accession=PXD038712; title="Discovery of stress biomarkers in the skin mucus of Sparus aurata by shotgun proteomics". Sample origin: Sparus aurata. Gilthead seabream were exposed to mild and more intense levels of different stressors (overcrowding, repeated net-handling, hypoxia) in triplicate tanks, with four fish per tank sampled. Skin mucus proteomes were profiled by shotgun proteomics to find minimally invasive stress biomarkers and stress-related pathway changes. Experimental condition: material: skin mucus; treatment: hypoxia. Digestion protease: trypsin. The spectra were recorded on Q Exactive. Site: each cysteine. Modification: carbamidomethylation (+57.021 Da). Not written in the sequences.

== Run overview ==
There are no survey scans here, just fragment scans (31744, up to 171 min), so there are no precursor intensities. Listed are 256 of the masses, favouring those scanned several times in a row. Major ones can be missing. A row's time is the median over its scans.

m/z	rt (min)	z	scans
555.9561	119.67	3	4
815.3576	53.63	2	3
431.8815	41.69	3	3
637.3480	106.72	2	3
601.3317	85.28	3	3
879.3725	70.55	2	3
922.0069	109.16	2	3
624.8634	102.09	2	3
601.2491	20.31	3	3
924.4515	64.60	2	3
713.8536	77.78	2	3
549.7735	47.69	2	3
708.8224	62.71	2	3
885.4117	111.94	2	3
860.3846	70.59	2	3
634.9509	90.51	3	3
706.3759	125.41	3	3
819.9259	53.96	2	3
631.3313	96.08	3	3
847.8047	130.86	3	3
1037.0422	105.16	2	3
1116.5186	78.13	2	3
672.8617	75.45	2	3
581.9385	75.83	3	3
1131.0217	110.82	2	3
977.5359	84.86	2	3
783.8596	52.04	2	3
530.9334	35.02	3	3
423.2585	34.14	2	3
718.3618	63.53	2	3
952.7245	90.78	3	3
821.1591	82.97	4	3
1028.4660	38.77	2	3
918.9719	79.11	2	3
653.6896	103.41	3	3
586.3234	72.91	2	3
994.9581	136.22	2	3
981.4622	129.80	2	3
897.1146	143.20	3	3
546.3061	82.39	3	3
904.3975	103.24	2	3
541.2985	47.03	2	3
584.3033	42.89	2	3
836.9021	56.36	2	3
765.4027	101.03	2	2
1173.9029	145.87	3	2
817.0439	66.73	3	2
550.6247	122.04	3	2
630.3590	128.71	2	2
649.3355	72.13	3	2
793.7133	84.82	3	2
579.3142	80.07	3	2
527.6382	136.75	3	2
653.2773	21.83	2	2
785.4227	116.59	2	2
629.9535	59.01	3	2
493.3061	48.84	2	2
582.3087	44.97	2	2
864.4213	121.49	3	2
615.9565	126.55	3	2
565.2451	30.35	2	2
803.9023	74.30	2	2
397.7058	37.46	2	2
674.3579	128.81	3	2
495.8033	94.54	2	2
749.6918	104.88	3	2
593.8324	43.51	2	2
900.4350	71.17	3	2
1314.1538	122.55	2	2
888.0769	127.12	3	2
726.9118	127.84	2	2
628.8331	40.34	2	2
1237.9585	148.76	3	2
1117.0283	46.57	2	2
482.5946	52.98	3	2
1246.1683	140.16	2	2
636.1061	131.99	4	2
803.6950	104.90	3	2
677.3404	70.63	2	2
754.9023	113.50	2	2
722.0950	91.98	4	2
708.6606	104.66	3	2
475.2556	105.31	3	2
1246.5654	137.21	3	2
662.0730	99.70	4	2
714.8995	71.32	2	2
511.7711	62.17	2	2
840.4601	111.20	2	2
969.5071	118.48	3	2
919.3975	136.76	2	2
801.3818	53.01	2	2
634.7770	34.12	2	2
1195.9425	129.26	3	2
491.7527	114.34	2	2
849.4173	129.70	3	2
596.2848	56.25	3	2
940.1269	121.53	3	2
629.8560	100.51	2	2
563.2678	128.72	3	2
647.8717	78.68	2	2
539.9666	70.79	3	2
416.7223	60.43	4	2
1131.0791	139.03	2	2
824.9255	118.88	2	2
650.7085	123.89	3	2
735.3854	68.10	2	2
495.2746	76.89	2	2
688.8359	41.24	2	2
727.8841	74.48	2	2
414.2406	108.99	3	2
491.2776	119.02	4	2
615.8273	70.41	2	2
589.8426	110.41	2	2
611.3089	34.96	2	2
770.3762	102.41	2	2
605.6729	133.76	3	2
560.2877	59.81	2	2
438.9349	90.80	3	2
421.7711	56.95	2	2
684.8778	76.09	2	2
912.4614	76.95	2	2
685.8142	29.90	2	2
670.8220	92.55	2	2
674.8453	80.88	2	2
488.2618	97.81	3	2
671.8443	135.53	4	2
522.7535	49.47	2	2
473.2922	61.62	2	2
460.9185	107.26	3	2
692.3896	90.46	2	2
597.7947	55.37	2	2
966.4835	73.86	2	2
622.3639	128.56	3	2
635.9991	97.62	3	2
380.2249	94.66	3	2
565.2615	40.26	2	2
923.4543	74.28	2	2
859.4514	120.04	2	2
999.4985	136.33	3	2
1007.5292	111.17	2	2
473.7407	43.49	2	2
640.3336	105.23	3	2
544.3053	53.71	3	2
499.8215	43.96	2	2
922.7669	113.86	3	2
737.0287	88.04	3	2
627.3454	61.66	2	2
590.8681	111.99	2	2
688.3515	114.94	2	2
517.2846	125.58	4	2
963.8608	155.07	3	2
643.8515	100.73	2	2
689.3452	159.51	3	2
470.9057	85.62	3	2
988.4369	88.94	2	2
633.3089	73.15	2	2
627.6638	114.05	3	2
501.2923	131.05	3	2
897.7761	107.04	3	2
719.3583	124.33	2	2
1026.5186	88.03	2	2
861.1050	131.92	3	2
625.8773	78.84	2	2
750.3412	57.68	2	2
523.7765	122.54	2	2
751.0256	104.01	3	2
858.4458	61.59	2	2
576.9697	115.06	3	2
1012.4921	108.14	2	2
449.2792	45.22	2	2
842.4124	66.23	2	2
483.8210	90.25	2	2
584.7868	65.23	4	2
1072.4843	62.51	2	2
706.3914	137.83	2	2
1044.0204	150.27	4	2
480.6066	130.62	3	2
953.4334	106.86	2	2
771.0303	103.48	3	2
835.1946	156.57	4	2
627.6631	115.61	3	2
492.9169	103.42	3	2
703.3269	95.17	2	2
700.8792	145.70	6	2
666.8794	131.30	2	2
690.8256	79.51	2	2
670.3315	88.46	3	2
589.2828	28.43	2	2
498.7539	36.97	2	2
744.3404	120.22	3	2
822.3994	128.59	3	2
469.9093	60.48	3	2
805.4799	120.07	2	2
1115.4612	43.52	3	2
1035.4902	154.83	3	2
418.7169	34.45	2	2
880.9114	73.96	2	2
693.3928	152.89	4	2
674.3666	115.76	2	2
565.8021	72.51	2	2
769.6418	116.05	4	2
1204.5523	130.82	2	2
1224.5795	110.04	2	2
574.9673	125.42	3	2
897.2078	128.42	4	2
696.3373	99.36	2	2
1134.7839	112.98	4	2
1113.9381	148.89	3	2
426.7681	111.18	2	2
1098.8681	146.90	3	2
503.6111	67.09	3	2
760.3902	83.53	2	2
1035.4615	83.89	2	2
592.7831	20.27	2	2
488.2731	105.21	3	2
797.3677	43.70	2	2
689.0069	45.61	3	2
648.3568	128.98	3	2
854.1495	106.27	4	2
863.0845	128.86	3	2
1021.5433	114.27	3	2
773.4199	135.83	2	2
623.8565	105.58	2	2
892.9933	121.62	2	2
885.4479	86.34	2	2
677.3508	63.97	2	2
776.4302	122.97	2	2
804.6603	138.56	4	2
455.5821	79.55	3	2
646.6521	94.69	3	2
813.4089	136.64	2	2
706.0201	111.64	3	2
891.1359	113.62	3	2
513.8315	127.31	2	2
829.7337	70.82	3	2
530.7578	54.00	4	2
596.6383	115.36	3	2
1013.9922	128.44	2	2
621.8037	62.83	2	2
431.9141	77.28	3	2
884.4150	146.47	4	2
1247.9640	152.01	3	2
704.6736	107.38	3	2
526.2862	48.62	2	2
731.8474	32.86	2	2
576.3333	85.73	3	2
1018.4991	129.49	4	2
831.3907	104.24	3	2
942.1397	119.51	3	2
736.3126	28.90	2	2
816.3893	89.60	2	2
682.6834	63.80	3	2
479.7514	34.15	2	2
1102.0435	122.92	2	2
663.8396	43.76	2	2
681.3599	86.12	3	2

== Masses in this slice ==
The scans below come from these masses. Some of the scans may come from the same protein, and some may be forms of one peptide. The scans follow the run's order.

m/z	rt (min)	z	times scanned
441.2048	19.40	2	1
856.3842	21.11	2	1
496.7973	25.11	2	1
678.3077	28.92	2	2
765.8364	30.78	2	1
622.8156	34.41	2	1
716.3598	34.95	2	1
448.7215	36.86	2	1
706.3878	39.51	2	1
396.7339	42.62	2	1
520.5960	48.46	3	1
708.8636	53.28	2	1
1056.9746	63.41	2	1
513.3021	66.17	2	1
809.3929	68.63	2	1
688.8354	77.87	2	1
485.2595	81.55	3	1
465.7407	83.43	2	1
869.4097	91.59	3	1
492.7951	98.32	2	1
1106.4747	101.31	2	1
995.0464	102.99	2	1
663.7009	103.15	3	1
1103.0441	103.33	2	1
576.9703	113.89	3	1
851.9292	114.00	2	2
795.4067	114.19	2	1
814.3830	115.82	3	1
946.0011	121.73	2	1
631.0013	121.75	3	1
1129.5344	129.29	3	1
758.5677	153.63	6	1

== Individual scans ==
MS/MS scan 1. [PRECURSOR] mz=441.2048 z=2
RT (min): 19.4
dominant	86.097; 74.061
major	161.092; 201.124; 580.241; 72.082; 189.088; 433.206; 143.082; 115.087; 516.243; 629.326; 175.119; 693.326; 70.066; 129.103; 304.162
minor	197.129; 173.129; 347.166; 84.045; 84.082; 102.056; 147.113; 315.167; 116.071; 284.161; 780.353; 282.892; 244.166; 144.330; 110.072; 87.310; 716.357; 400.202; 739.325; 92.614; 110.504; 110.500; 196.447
Interpretation: TSLM(+15.99)EER [99%]
Source protein: CAP-Gly domain containing linker protein 1 (CLIP1, A0A671VVG4)
Interpreted peaks:
  175.119 y1
  304.162 y2
  433.206 y3
  580.241 y4
  693.326 y5
  347.166 y5++
  780.353 y6
  189.088 b2
  516.243 y4-CH4SO
  629.326 y5-CH4SO
  315.167 y5-CH4SO++
  716.357 y6-CH4SO
  284.161 b3-H2O
  74.061 a1
  161.092 a2
  173.129 SL-CO internal
  201.124 SL internal
  84.045 imm E-H2O
  86.097 imm L/I
  102.056 imm E

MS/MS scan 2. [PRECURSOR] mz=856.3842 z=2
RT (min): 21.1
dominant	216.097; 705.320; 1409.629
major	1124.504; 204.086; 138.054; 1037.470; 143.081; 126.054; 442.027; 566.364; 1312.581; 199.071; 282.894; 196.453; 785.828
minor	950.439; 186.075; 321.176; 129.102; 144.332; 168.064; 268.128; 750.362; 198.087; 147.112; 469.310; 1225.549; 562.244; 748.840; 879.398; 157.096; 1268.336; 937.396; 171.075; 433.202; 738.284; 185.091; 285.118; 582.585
Interpretation: NTSPSTSSAENSDLSSK [99%]
Source protein: Zinc finger, BED-type containing 4 (ZBED4, A0A671TTP1)
Interpreted peaks:
  147.112 y1
  321.176 y3
  750.362 y7
  879.398 y8
  950.439 y9
  1037.470 y10
  1124.504 y11
  1225.549 y12
  1312.581 y13
  1409.629 y14
  705.320 y14++
  748.840 y15++
  216.097 b2
  129.102 y1-H2O
  198.087 b2-H2O
  199.071 b2-NH3
  285.118 b3-H2O
  157.096 SP-CO internal
  185.091 SP internal

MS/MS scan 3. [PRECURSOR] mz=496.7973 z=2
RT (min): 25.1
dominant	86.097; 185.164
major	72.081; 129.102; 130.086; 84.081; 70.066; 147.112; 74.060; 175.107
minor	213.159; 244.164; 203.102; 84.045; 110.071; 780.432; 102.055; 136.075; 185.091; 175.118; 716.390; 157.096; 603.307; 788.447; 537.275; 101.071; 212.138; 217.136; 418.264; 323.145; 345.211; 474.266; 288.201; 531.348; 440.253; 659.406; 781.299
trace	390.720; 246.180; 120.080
Interpretation: LVNAHLTPK [99%]
Source protein: Tumor necrosis factor, alpha-induced protein 8-like 2b (TNFAIP8L2, A0A671VGQ1)
Interpreted peaks:
  147.112 y1
  244.164 y2
  345.211 y3
  780.432 y7
  390.720 y7++
  440.253 y8++
  213.159 b2
  129.102 y1-H2O
  130.086 y1-NH3
  185.164 a2
  323.145 NAH internal
  70.066 imm P
  72.081 imm V
  74.060 imm T
  84.081 imm K-NH3
  86.097 imm L/I
  110.071 imm H

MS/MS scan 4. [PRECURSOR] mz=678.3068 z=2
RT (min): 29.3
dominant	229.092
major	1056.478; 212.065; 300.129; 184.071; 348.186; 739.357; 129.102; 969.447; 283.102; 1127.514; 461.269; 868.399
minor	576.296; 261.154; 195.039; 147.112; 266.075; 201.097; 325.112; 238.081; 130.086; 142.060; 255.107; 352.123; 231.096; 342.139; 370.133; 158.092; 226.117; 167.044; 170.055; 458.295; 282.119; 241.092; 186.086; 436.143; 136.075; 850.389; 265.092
Interpretation: NNASTEYDLSNK [99%]
Source protein: Large ribosomal subunit protein uL3 (RPL3, A0A671X145)
Interpreted peaks:
  147.112 y1
  261.154 y2
  348.186 y3
  461.269 y4
  576.296 y5
  739.357 y6
  868.399 y7
  969.447 y8
  1056.478 y9
  1127.514 y10
  229.092 b2
  300.129 b3
  129.102 y1-H2O
  130.086 y1-NH3
  850.389 y7-H2O
  212.065 b2-NH3
  282.119 b3-H2O
  283.102 b3-NH3
  370.133 b4-NH3
  201.097 a2
  158.092 NA-CO internal
  186.086 NA internal
  231.096 TE internal
  136.075 imm Y

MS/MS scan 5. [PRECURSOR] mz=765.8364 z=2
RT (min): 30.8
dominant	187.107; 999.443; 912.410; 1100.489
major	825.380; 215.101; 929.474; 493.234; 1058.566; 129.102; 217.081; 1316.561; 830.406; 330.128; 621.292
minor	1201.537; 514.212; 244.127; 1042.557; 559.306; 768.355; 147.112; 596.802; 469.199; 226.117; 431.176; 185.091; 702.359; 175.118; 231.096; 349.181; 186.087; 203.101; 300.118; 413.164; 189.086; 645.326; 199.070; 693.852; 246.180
Interpretation: DVDTTSSGFQGSSSR [99%]
Source protein: Proline-rich coiled-coil 2A (prrc2a, A0A671WYK0)
Interpreted peaks:
  175.118 y1
  349.181 y3
  493.234 y5
  621.292 y6
  768.355 y7
  825.380 y8
  912.410 y9
  999.443 y10
  1100.489 y11
  1201.537 y12
  1316.561 y13
  215.101 b2
  330.128 b3
  431.176 b4
  413.164 b4-H2O
  514.212 b5-H2O
  187.107 a2
  185.091 TT-H2O internal
  186.087 QG internal
  189.086 TS internal
  199.070 DT-H2O internal
  203.101 TT internal
  217.081 DT internal

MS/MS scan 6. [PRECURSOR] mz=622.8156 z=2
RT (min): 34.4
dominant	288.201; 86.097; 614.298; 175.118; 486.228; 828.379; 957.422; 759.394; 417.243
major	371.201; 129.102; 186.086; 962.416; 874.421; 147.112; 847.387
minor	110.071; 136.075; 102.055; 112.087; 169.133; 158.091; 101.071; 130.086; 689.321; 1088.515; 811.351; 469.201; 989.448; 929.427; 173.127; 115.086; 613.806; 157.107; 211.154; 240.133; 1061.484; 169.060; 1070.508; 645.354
Interpretation: RVDDLNDEIR [99%]
Source protein: Structural maintenance of chromosomes protein (SMC3, A0A671VZ42)
Interpreted peaks:
  175.118 y1
  288.201 y2
  417.243 y3
  759.394 y6
  874.421 y7
  989.448 y8
  1088.515 y9
  371.201 b3
  486.228 b4
  828.379 b7
  957.422 b8
  1070.508 b9
  157.107 y1-H2O
  158.091 y1-NH3
  469.201 b4-NH3
  811.351 b7-NH3
  929.427 a8
  613.806 precursor-H2O++
  614.298 precursor-NH3++
  86.097 imm L/I
  102.055 imm E
  112.087 imm R-NH3

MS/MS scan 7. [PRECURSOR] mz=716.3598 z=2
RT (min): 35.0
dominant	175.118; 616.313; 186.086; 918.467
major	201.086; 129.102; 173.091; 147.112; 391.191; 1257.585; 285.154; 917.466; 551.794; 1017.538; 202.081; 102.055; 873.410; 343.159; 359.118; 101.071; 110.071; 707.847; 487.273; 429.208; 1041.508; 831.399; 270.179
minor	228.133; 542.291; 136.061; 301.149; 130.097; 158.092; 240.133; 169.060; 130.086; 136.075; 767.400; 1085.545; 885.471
Interpretation: AEEEAIRLESER [90%]
Source protein: Ezrin b (EZR, A0A671VIE1)
Interpreted peaks:
  175.118 y1
  391.191 y3
  487.273 y8++
  551.794 y9++
  616.313 y10++
  201.086 b2
  1041.508 b9
  1257.585 b11
  158.092 y1-NH3
  885.471 y7-NH3
  1085.545 y9-NH3
  173.091 a2
  102.055 imm E

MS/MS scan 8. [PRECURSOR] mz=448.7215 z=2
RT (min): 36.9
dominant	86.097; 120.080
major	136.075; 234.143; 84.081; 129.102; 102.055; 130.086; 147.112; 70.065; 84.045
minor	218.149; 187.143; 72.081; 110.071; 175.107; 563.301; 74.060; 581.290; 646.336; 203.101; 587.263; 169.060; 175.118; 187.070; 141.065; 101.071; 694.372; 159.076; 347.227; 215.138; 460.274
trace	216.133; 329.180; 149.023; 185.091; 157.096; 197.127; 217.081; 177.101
Interpretation: EGFDTISK [99%]
Source protein: 60 kDa heat shock protein, mitochondrial (HSPD1, A0A671YK64)
Interpreted peaks:
  147.112 y1
  234.143 y2
  347.227 y3
  563.301 y5
  187.070 b2
  129.102 y1-H2O
  130.086 y1-NH3
  216.133 y2-H2O
  169.060 b2-H2O
  102.055 a1
  159.076 a2
  187.143 TI-CO internal
  197.127 TI-H2O internal
  215.138 TI internal
  217.081 DT internal
  74.060 imm T
  84.045 imm E-H2O
  84.081 imm K-NH3
  86.097 imm L/I
  120.080 imm F

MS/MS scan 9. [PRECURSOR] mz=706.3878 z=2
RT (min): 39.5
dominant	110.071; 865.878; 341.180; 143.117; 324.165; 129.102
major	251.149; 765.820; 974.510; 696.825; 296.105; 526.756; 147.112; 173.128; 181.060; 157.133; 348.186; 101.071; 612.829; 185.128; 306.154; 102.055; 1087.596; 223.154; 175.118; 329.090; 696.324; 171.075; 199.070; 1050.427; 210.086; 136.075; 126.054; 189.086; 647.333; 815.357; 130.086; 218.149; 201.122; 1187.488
Interpretation: VSHIDVITAEQAK at M+1 [99%]
Source protein: Structural maintenance of chromosomes protein (SMC3, A0A671VZ42)
Interpreted peaks:
  147.112 y1
  218.149 y2
  647.333 y6
  974.510 y9
  1087.596 y10
  612.829 y11++
  324.165 b3
  129.102 y1-H2O
  130.086 y1-NH3
  201.122 y2-NH3
  306.154 b3-H2O
  101.071 imm Q
  102.055 imm E
  110.071 imm H

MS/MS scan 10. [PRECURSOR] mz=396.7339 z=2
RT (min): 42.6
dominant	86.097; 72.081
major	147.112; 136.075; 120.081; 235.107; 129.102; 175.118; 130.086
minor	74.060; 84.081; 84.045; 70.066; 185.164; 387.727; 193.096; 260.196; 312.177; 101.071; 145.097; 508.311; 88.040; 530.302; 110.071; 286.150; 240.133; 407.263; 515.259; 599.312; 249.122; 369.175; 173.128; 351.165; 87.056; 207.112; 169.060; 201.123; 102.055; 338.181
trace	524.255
Interpretation: QGVTFIK [99%]
Source protein: Lactoylglutathione lyase (GLO1, A0A671U0Q2)
Interpreted peaks:
  147.112 y1
  260.196 y2
  407.263 y3
  508.311 y4
  129.102 y1-H2O
  130.086 y1-NH3
  169.060 b2-NH3
  369.175 b4-NH3
  515.259 b5-H2O
  101.071 a1
  387.727 precursor-H2O++
  173.128 VT-CO internal
  201.123 VT internal
  249.122 TF internal
  72.081 imm V
  74.060 imm T
  84.045 imm Q-NH3
  84.081 imm K-NH3
  86.097 imm L/I
  120.081 imm F

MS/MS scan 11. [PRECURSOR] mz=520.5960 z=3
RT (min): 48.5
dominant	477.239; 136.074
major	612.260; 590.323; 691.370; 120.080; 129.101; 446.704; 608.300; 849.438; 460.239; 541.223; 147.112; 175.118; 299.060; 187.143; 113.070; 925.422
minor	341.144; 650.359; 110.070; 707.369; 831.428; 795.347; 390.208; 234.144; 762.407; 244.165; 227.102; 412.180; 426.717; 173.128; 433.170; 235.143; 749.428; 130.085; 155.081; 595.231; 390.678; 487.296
Interpretation: PENAEAVSATLSTNR [99%]
Source protein: Bryoporin-like (LOC115574957, A0A671XS76)
Interpreted peaks:
  175.118 y1
  390.208 y3
  477.239 y4
  590.323 y5
  691.370 y6
  762.407 y7
  849.438 y8
  227.102 b2
  341.144 b3
  412.180 b4
  541.223 b5
  612.260 b6
  831.428 y8-H2O
  595.231 b6-NH3

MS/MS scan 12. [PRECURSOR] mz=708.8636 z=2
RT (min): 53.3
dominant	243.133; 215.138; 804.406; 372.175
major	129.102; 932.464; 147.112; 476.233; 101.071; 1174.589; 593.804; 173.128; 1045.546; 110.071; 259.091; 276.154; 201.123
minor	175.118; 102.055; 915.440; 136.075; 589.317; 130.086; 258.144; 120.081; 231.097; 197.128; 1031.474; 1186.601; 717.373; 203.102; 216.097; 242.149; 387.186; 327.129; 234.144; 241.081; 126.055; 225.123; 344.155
Interpretation: LEELQSQIAEEK [99%]
Source protein: CAP-Gly domain containing linker protein 1 (CLIP1, A0A671VVG4)
Interpreted peaks:
  147.112 y1
  276.154 y2
  476.233 y4
  589.317 y5
  717.373 y6
  804.406 y7
  932.464 y8
  1045.546 y9
  1174.589 y10
  243.133 b2
  372.175 b3
  129.102 y1-H2O
  130.086 y1-NH3
  258.144 y2-H2O
  387.186 y3-H2O
  915.440 y8-NH3
  225.123 b2-H2O
  215.138 a2
  216.097 QS internal
  231.097 EE-CO internal
  241.081 EE-H2O internal
  242.149 LQ internal
  259.091 EE internal
  344.155 QSQ internal
  101.071 imm Q
  102.055 imm E

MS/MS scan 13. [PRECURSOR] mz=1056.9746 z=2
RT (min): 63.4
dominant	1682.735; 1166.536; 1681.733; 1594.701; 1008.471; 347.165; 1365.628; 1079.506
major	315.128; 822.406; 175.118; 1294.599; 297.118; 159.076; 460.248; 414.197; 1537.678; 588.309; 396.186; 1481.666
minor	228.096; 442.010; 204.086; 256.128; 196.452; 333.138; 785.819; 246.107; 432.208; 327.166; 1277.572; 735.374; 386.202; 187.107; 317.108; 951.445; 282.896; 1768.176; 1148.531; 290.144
Interpretation: SASSVSGGDAQSAGESFQIGDR [99%]
Source protein: CAP-Gly domain containing linker protein 1 (CLIP1, A0A671VVG4)
Interpreted peaks:
  175.118 y1
  290.144 y2
  347.165 y3
  460.248 y4
  588.309 y5
  735.374 y6
  822.406 y7
  951.445 y8
  1008.471 y9
  1079.506 y10
  1166.536 y11
  1294.599 y12
  1365.628 y13
  1537.678 y15
  1594.701 y16
  1681.733 y17
  159.076 b2
  246.107 b3
  333.138 b4
  432.208 b5
  1148.531 y11-H2O
  1277.572 y12-NH3
  228.096 b3-H2O
  315.128 b4-H2O
  414.197 b5-H2O
  187.107 SV internal
  317.108 SGGD internal
  1682.735 y17 M+1

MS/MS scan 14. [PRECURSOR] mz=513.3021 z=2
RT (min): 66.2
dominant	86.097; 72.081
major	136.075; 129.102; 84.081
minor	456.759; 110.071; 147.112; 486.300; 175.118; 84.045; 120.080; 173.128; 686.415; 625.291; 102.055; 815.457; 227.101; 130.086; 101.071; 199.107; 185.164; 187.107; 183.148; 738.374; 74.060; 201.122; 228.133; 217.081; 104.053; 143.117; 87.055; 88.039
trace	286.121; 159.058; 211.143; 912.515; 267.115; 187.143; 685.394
Interpretation: LPESLPITR [99%]
Source protein: 3CxxC-type domain-containing protein (A0A671Z462)
Interpreted peaks:
  175.118 y1
  486.300 y4
  686.415 y6
  815.457 y7
  912.515 y8
  456.759 y8++
  211.143 b2
  183.148 a2
  74.060 imm T
  84.045 imm E-H2O
  86.097 imm L/I
  102.055 imm E

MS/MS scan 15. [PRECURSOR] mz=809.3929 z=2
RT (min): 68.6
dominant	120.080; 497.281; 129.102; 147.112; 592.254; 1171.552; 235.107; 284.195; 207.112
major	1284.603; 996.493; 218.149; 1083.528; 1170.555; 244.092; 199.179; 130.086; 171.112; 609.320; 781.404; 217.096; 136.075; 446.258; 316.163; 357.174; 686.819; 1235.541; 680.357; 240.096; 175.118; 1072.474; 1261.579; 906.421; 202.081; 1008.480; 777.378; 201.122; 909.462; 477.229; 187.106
Interpretation: FSVNSSSQTAYDIAK [99%]
Source protein: NAD-capped RNA hydrolase NUDT12 (NUDT12, A0A671X618)
Interpreted peaks:
  147.112 y1
  218.149 y2
  446.258 y4
  609.320 y5
  680.357 y6
  781.404 y7
  909.462 y8
  996.493 y9
  1083.528 y10
  1170.555 y11
  1284.603 y12
  235.107 b2
  129.102 y1-H2O
  130.086 y1-NH3
  201.122 y2-NH3
  217.096 b2-H2O
  316.163 b3-H2O
  207.112 a2
  187.106 SV internal
  202.081 NS internal
  120.080 imm F
  136.075 imm Y
  1171.552 y11 M+1

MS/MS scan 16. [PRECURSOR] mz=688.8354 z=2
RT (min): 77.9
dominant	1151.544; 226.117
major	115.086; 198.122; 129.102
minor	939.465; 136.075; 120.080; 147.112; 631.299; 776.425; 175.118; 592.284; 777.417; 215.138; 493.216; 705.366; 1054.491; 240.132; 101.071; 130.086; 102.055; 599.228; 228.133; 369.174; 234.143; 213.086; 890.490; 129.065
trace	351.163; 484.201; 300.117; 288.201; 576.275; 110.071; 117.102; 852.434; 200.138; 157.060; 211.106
Interpretation: PQPDSFLVCASR [99%]
Source protein: Pseudouridine-5'-phosphatase (PUDP, A0A671YEZ5)
Interpreted peaks:
  175.118 y1
  493.216 y4
  592.284 y5
  705.366 y6
  852.434 y7
  939.465 y8
  1054.491 y9
  1151.544 y10
  576.275 y10++
  226.117 b2
  631.299 y11-H2O++
  198.122 a2
  213.086 PD internal
  300.117 PDS internal
  101.071 imm Q
  120.080 imm F

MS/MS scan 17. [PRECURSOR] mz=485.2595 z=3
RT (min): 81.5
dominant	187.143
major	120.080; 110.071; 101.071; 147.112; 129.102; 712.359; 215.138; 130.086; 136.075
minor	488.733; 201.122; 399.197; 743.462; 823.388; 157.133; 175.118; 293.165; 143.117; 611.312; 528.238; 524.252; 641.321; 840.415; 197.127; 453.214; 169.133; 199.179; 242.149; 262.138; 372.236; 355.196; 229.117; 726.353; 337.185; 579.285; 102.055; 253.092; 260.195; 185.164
Interpretation: TLQGTIQALEHDK [99%]
Source protein: CAP-Gly domain containing linker protein 1 (CLIP1, A0A671VVG4)
Interpreted peaks:
  147.112 y1
  262.138 y2
  399.197 y3
  528.238 y4
  641.321 y5
  712.359 y6
  840.415 y7
  215.138 b2
  129.102 y1-H2O
  130.086 y1-NH3
  823.388 y7-NH3
  611.312 y11-H2O++
  197.127 b2-H2O
  187.143 a2
  242.149 LQ internal
  253.092 HD internal
  101.071 imm Q
  102.055 imm E
  110.071 imm H

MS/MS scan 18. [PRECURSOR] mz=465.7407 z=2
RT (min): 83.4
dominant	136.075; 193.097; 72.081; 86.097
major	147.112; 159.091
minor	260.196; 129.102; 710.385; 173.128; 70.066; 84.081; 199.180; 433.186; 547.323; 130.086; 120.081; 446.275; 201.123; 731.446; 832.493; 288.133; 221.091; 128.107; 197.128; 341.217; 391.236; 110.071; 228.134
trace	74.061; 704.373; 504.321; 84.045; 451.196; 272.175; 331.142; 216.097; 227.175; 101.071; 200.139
Interpretation: GYYTWLK [99%]
Source protein: Ezrin b (EZR, A0A671VIE1)
Interpreted peaks:
  147.112 y1
  260.196 y2
  446.275 y3
  547.323 y4
  710.385 y5
  221.091 b2
  129.102 y1-H2O
  130.086 y1-NH3
  193.097 a2
  288.133 TW internal
  433.186 YTW-H2O internal
  451.196 YTW internal
  74.061 imm T
  84.081 imm K-NH3
  86.097 imm L/I
  136.075 imm Y
  159.091 imm W

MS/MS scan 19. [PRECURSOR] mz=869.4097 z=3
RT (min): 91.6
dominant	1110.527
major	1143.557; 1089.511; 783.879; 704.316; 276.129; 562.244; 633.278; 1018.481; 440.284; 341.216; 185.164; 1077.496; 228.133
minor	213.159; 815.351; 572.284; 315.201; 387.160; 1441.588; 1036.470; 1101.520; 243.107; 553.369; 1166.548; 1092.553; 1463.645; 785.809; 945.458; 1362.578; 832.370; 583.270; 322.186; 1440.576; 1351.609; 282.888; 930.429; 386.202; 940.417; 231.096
Interpretation: GSNQPSPFSREEFPTLQAAGDQDK [90%]
Source protein: Proline-rich coiled-coil 2A (prrc2a, A0A671WYK0)
Interpreted peaks:
  562.244 y5
  633.278 y6
  704.316 y7
  832.370 y8
  945.458 y9
  1143.557 y11
  572.284 y11++
  1018.481 y18++
  1110.527 y20++
  387.160 b4
  1463.645 b13
  815.351 y8-NH3
  1101.520 y20-H2O++
  243.107 NQ internal

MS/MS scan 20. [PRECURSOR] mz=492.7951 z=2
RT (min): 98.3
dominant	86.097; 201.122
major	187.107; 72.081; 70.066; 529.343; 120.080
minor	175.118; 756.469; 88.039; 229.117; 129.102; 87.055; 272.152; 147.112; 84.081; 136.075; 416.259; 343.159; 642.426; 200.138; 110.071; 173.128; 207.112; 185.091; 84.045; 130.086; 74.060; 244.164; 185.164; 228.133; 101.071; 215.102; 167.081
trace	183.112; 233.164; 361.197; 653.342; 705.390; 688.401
Interpretation: DLNIIQIR [99%]
Source protein: Uncharacterized LOC115582431 (LOC115582431, A0A671USS1)
Interpreted peaks:
  175.118 y1
  416.259 y3
  529.343 y4
  642.426 y5
  756.469 y6
  229.117 b2
  343.159 b3
  88.039 a1
  201.122 a2
  200.138 LN-CO internal
  228.133 LN internal
  84.045 imm Q-NH3
  86.097 imm L/I
  87.055 imm N
  101.071 imm Q

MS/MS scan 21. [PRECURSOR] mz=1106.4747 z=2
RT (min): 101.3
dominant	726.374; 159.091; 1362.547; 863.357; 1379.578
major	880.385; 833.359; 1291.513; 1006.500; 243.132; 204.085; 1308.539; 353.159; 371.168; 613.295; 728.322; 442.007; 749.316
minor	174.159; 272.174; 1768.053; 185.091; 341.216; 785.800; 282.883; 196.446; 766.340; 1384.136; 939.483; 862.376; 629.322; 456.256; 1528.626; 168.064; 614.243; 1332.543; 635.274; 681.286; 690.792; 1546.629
Interpretation: QASDHLNNPSEDAPSWLEDS [60%]
Source protein: AH domain-containing protein (LOC115590491, A0A671TR84), if the peptide is right
Interpreted peaks:
  833.359 y7
  1332.543 y12
  766.340 b7
  880.385 b8
  1308.539 b12
  1379.578 b13
  635.274 b6-NH3
  749.316 b7-NH3
  862.376 b8-H2O
  863.357 b8-NH3
  1291.513 b12-NH3
  1362.547 b13-NH3
  681.286 b13-H2O++
  1546.629 b15-NH3
  185.091 PS internal
  243.132 LE internal
  353.159 PSW-H2O internal
  371.168 PSW internal
  613.295 PSWLE internal
  728.322 PSWLED internal
  159.091 imm W

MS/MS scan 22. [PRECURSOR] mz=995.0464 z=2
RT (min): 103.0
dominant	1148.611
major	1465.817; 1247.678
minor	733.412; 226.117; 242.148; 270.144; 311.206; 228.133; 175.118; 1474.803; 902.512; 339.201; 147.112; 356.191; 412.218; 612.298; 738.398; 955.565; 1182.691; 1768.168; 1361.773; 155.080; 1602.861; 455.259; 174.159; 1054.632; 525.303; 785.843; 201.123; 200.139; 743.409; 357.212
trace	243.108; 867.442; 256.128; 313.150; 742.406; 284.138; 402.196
Interpretation: ISSVQNIVPALEIANQHR [90%]
Source protein: 60 kDa heat shock protein, mitochondrial (HSPD1, A0A671YK64)
Interpreted peaks:
  175.118 y1
  738.398 y6
  867.442 y7
  1148.611 y10
  1247.678 y11
  1474.803 y13
  1602.861 y14
  201.123 b2
  742.406 b7
  270.144 b3-H2O
  612.298 b6-NH3
  200.139 VQ-CO internal
  228.133 VQ internal
  243.108 QN internal
  356.191 QNI internal
  402.196 SSVQ internal
  455.259 VQNI internal

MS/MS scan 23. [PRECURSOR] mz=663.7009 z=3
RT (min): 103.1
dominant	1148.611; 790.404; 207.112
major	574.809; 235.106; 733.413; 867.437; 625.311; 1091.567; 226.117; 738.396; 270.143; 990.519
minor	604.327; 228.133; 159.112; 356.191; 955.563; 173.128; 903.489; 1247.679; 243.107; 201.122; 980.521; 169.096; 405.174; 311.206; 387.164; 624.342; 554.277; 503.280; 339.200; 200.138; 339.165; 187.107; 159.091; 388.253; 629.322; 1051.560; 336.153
Same neutral mass as scan 22, at another charge and at about the same time. Shared peaks include that scan's b2, y6, y7, y10 and y11.
Interpretation: ISSVQNIVPALEIANQHR [99%]
Source protein: 60 kDa heat shock protein, mitochondrial (HSPD1, A0A671YK64)
Interpreted peaks:
  554.277 y4
  625.311 y5
  738.396 y6
  867.437 y7
  980.521 y8
  1051.560 y9
  1148.611 y10
  574.809 y10++
  1247.679 y11
  624.342 y11++
  201.122 b2
  629.322 b6
  270.143 b3-H2O
  173.128 a2
  159.112 SV-CO internal
  169.096 PA internal
  187.107 SV internal
  200.138 VQ-CO internal
  228.133 VQ internal
  243.107 QN internal
  356.191 QNI internal

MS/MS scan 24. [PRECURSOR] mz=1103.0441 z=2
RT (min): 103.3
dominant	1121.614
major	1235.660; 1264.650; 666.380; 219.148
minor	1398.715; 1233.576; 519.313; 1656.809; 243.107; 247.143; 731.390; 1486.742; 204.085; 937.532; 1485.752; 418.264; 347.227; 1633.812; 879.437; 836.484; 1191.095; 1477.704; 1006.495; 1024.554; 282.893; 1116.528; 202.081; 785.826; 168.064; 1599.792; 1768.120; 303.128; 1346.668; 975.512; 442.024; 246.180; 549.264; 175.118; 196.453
Interpretation: VFSNTGNSYNPSTGIFTATVK [99%]
Source protein: C1q domain-containing protein (LOC115576181, A0A671XYN3)
Interpreted peaks:
  246.180 y2
  347.227 y3
  418.264 y4
  519.313 y5
  666.380 y6
  836.484 y8
  937.532 y9
  1024.554 y10
  1121.614 y11
  1235.660 y12
  1398.715 y13
  1485.752 y14
  1599.792 y15
  1656.809 y16
  879.437 y17++
  247.143 b2
  549.264 b5
  219.148 a2
  202.081 SN internal
  303.128 SNT internal
  1486.742 y14 M+1

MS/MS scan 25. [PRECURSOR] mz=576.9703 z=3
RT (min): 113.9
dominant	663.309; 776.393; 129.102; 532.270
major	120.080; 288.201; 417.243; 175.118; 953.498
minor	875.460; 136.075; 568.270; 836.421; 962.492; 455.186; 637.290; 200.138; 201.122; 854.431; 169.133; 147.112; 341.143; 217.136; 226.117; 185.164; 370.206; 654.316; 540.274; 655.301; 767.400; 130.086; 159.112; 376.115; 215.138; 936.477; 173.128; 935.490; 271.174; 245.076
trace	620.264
Interpretation: no confident match

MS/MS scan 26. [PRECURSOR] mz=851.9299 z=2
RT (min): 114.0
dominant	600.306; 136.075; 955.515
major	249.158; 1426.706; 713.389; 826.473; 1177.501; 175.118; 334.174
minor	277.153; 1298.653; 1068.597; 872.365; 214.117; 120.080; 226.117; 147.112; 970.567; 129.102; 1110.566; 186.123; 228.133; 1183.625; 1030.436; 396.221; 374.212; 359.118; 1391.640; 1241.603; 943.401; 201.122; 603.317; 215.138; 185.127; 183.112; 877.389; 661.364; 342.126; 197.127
Interpretation: IYGADDIELLPEAQR [90%]
Source protein: C-1-tetrahydrofolate synthase, cytoplasmic (MTHFD1, A0A671XDP8)
Interpreted peaks:
  175.118 y1
  374.212 y3
  600.306 y5
  713.389 y6
  826.473 y7
  955.515 y8
  1068.597 y9
  1183.625 y10
  1298.653 y11
  1426.706 y13
  277.153 b2
  334.174 b3
  877.389 b8
  249.158 a2
  359.118 GADD internal
  136.075 imm Y

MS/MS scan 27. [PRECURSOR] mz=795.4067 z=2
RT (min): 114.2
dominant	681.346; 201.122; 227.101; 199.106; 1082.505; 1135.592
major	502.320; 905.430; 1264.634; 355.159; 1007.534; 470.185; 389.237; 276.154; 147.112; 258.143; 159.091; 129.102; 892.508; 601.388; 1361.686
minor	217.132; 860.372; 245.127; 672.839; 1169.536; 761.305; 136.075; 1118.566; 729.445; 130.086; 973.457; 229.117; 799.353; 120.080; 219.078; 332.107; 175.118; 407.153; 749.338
Interpretation: DLPEQDYQVLLEK [99%]
Source protein: Uncharacterized LOC115582431 (LOC115582431, A0A671USS1)
Interpreted peaks:
  147.112 y1
  276.154 y2
  389.237 y3
  502.320 y4
  601.388 y5
  729.445 y6
  892.508 y7
  1007.534 y8
  1135.592 y9
  1264.634 y10
  1361.686 y11
  681.346 y11++
  229.117 b2
  129.102 y1-H2O
  130.086 y1-NH3
  258.143 y2-H2O
  1118.566 y9-NH3
  672.839 y11-NH3++
  201.122 a2
  199.106 PE-CO internal
  227.101 PE internal
  355.159 PEQ internal
  407.153 QDY internal
  470.185 PEQD internal
  761.305 PEQDYQ internal
  136.075 imm Y

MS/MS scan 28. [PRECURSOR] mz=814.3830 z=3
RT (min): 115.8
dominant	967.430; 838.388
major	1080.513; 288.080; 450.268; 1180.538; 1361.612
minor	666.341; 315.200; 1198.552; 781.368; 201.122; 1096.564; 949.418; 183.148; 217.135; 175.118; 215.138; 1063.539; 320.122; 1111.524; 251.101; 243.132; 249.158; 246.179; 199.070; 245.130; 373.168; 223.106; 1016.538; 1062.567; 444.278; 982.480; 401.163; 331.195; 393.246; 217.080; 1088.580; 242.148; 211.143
Interpretation: GDDLQDKPIESYIEGDSEGFVK [99%]
Source protein: Uncharacterized LOC115582431 (LOC115582431, A0A671USS1)
Interpreted peaks:
  246.179 y2
  393.246 y3
  450.268 y4
  666.341 y6
  781.368 y7
  838.388 y8
  967.430 y9
  1080.513 y10
  288.080 b3
  401.163 b4
  982.480 b9
  1111.524 b10
  1198.552 b11
  1361.612 b12
  949.418 y9-H2O
  1180.538 b11-H2O
  373.168 a4
  183.148 PI-CO internal
  199.070 ES-H2O internal
  211.143 PI internal
  215.138 IE-CO internal
  217.080 ES internal
  223.106 SY-CO internal
  242.148 LQ internal
  243.132 IE internal
  251.101 SY internal

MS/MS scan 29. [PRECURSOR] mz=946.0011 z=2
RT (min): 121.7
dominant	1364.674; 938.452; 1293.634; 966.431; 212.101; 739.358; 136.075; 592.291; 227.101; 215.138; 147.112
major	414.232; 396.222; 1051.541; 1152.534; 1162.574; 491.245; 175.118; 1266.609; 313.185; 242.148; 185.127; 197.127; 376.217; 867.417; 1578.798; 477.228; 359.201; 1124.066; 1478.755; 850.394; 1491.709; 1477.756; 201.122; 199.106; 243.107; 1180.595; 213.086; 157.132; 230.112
Interpretation: LAQTLANQLAQFTDTQK [99%]
Source protein: AH domain-containing protein (LOC115590491, A0A671TR84)
Interpreted peaks:
  147.112 y1
  376.217 y3
  491.245 y4
  592.291 y5
  739.358 y6
  867.417 y7
  938.452 y8
  1051.541 y9
  1293.634 y11
  1364.674 y12
  1477.756 y13
  1578.798 y14
  185.127 b2
  313.185 b3
  414.232 b4
  850.394 y7-NH3
  1162.574 y10-NH3
  396.222 b4-H2O
  157.132 a2
  197.127 TL-H2O internal
  212.101 QT-H2O internal
  215.138 TL internal
  230.112 QT internal
  242.148 QL internal
  243.107 NQ internal
  1478.755 y13 M+1

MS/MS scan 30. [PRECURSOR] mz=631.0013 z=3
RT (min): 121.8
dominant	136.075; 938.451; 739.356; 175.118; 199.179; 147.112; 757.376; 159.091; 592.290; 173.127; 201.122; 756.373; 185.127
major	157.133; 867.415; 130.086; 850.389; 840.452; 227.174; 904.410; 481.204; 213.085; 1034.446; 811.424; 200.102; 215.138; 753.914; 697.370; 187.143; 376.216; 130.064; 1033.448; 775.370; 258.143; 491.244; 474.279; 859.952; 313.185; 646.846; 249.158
The same neutral mass as scan 29, in a different charge state and at about the same time. The peaks in common include that scan's b3, y1, y3, y4, y5, y6, y7 and y8.
Interpretation: LAQTLANQLAQFTDTQK [99%]
Source protein: AH domain-containing protein (LOC115590491, A0A671TR84)
Interpreted peaks:
  147.112 y1
  376.216 y3
  491.244 y4
  592.290 y5
  739.356 y6
  867.415 y7
  938.451 y8
  185.127 b2
  313.185 b3
  840.452 b8
  130.086 y1-NH3
  258.143 y2-NH3
  850.389 y7-NH3
  157.133 a2

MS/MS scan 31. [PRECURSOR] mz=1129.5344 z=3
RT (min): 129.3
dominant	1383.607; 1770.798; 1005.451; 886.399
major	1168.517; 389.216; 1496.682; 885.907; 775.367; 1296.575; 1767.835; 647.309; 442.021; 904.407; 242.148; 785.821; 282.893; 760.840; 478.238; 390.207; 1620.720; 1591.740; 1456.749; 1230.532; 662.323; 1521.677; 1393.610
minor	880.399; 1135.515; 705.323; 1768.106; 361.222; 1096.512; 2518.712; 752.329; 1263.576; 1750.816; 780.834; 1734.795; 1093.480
Interpretation: SSFRPSPFNDQEQVGTLLSQYTEQQESQR [99%]
Source protein: Dual specificity protein phosphatase 15 (dusp22a, A0A671UYJ2)
Interpreted peaks:
  390.207 y3
  647.309 y5
  775.367 y6
  904.407 y7
  1005.451 y8
  1168.517 y9
  1296.575 y10
  1383.607 y11
  1496.682 y12
  1767.835 y15
  478.238 b4
  662.323 b6
  1135.515 b10
  1263.576 b11
  760.840 b13++
  886.399 y7-H2O
  1591.740 y13-H2O
  1750.816 y15-NH3
  752.329 b13-NH3++
  880.399 b16-H2O++

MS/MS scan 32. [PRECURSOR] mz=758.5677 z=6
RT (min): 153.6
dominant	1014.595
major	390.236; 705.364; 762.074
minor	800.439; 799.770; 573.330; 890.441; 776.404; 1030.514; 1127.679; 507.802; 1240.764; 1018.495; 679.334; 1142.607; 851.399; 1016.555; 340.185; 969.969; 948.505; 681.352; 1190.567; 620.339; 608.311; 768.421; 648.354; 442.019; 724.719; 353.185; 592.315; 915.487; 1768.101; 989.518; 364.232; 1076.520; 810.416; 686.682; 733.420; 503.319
Interpretation: LLHSTEPAVPHIPHREELLNIFPLETATSLNWNAPSQAFR [90%]
Source protein: Tubulin-specific chaperone D (TBCD, A0A671Z015)
Interpreted peaks:
  608.311 y5
  705.364 y6
  353.185 y6++
  776.404 y7
  890.441 y8
  1076.520 y9
  1190.567 y10
  364.232 b3
  681.352 b6
  948.505 b9
  648.354 b12++
  1142.607 b20++
  762.074 b20+++
  799.770 b21+++
  340.185 PLE internal

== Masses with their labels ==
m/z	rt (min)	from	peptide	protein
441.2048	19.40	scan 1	TSLM(+15.99)EER	CLIP1
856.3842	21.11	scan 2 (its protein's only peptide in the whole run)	NTSPSTSSAENSDLSSK	ZBED4 (rests on one peptide)
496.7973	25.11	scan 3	LVNAHLTPK	TNFAIP8L2
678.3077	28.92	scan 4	NNASTEYDLSNK	RPL3
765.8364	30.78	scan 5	DVDTTSSGFQGSSSR	prrc2a
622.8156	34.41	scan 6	RVDDLNDEIR	SMC3
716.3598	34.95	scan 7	AEEEAIRLESER	EZR
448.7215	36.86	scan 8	EGFDTISK	HSPD1
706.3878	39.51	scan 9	VSHIDVITAEQAK at M+1	SMC3
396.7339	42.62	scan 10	QGVTFIK	GLO1
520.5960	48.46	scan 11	PENAEAVSATLSTNR	Bryoporin-like (A0A671XS76)
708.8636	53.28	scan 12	LEELQSQIAEEK	CLIP1
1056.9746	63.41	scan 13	SASSVSGGDAQSAGESFQIGDR	CLIP1
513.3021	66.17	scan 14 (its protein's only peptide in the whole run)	LPESLPITR	3CxxC-type domain-containing protein (A0A671Z462) (rests on one peptide)
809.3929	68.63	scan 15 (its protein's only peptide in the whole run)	FSVNSSSQTAYDIAK	NUDT12 (rests on one peptide)
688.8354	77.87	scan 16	PQPDSFLVCASR	PUDP
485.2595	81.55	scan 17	TLQGTIQALEHDK	CLIP1
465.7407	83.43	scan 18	GYYTWLK	EZR
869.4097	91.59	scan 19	GSNQPSPFSREEFPTLQAAGDQDK	prrc2a
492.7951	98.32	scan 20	DLNIIQIR	Uncharacterized LOC115582431 (A0A671USS1)
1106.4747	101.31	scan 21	QASDHLNNPSEDAPSWLEDS (uncertain)	AH domain-containing protein (A0A671TR84), if the peptide is right
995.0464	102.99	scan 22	ISSVQNIVPALEIANQHR	HSPD1
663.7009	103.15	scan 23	ISSVQNIVPALEIANQHR	HSPD1
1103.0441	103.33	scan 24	VFSNTGNSYNPSTGIFTATVK	C1q domain-containing protein (A0A671XYN3)
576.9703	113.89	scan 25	unlabelled	-
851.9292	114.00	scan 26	IYGADDIELLPEAQR	MTHFD1
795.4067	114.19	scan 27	DLPEQDYQVLLEK	Uncharacterized LOC115582431 (A0A671USS1)
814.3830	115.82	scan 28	GDDLQDKPIESYIEGDSEGFVK	Uncharacterized LOC115582431 (A0A671USS1)
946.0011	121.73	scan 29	LAQTLANQLAQFTDTQK	AH domain-containing protein (A0A671TR84)
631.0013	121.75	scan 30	LAQTLANQLAQFTDTQK	AH domain-containing protein (A0A671TR84)
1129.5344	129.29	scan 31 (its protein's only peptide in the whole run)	SSFRPSPFNDQEQVGTLLSQYTEQQESQR	dusp22a (rests on one peptide)
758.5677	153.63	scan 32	LLHSTEPAVPHIPHREELLNIFPLETATSLNWNAPSQAFR	TBCD

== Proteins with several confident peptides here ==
- Scans 1, 12, 13 and 17: 4 peptides of CAP-Gly domain containing linker protein 1 (CLIP1, A0A671VVG4). These scans cover residues 41-62, 925-936, 1888-1894 and 2067-2079 of its 2240 residues.
- Scans 5 and 19: 2 peptides of Proline-rich coiled-coil 2A (prrc2a, A0A671WYK0). These scans cover residues 162-185 and 1363-1377 of its 1960 residues.
- Scans 6 and 9: 2 peptides of Structural maintenance of chromosomes protein (SMC3, A0A671VZ42). These scans cover residues 796-805 and 1195-1207 of its 1217 residues.
- Scans 7 and 18: 2 peptides of Ezrin b (EZR, A0A671VIE1). These scans cover residues 127-133 and 455-466 of its 658 residues.
- Scans 8, 22 and 23: 2 peptides of 60 kDa heat shock protein, mitochondrial (HSPD1, A0A671YK64). These scans cover residues 126-133 and 251-268 of its 579 residues.
- Scans 20, 27 and 28: 3 peptides of Uncharacterized LOC115582431 (LOC115582431, A0A671USS1). These scans cover residues 158-170, 377-398 and 501-508 of its 734 residues.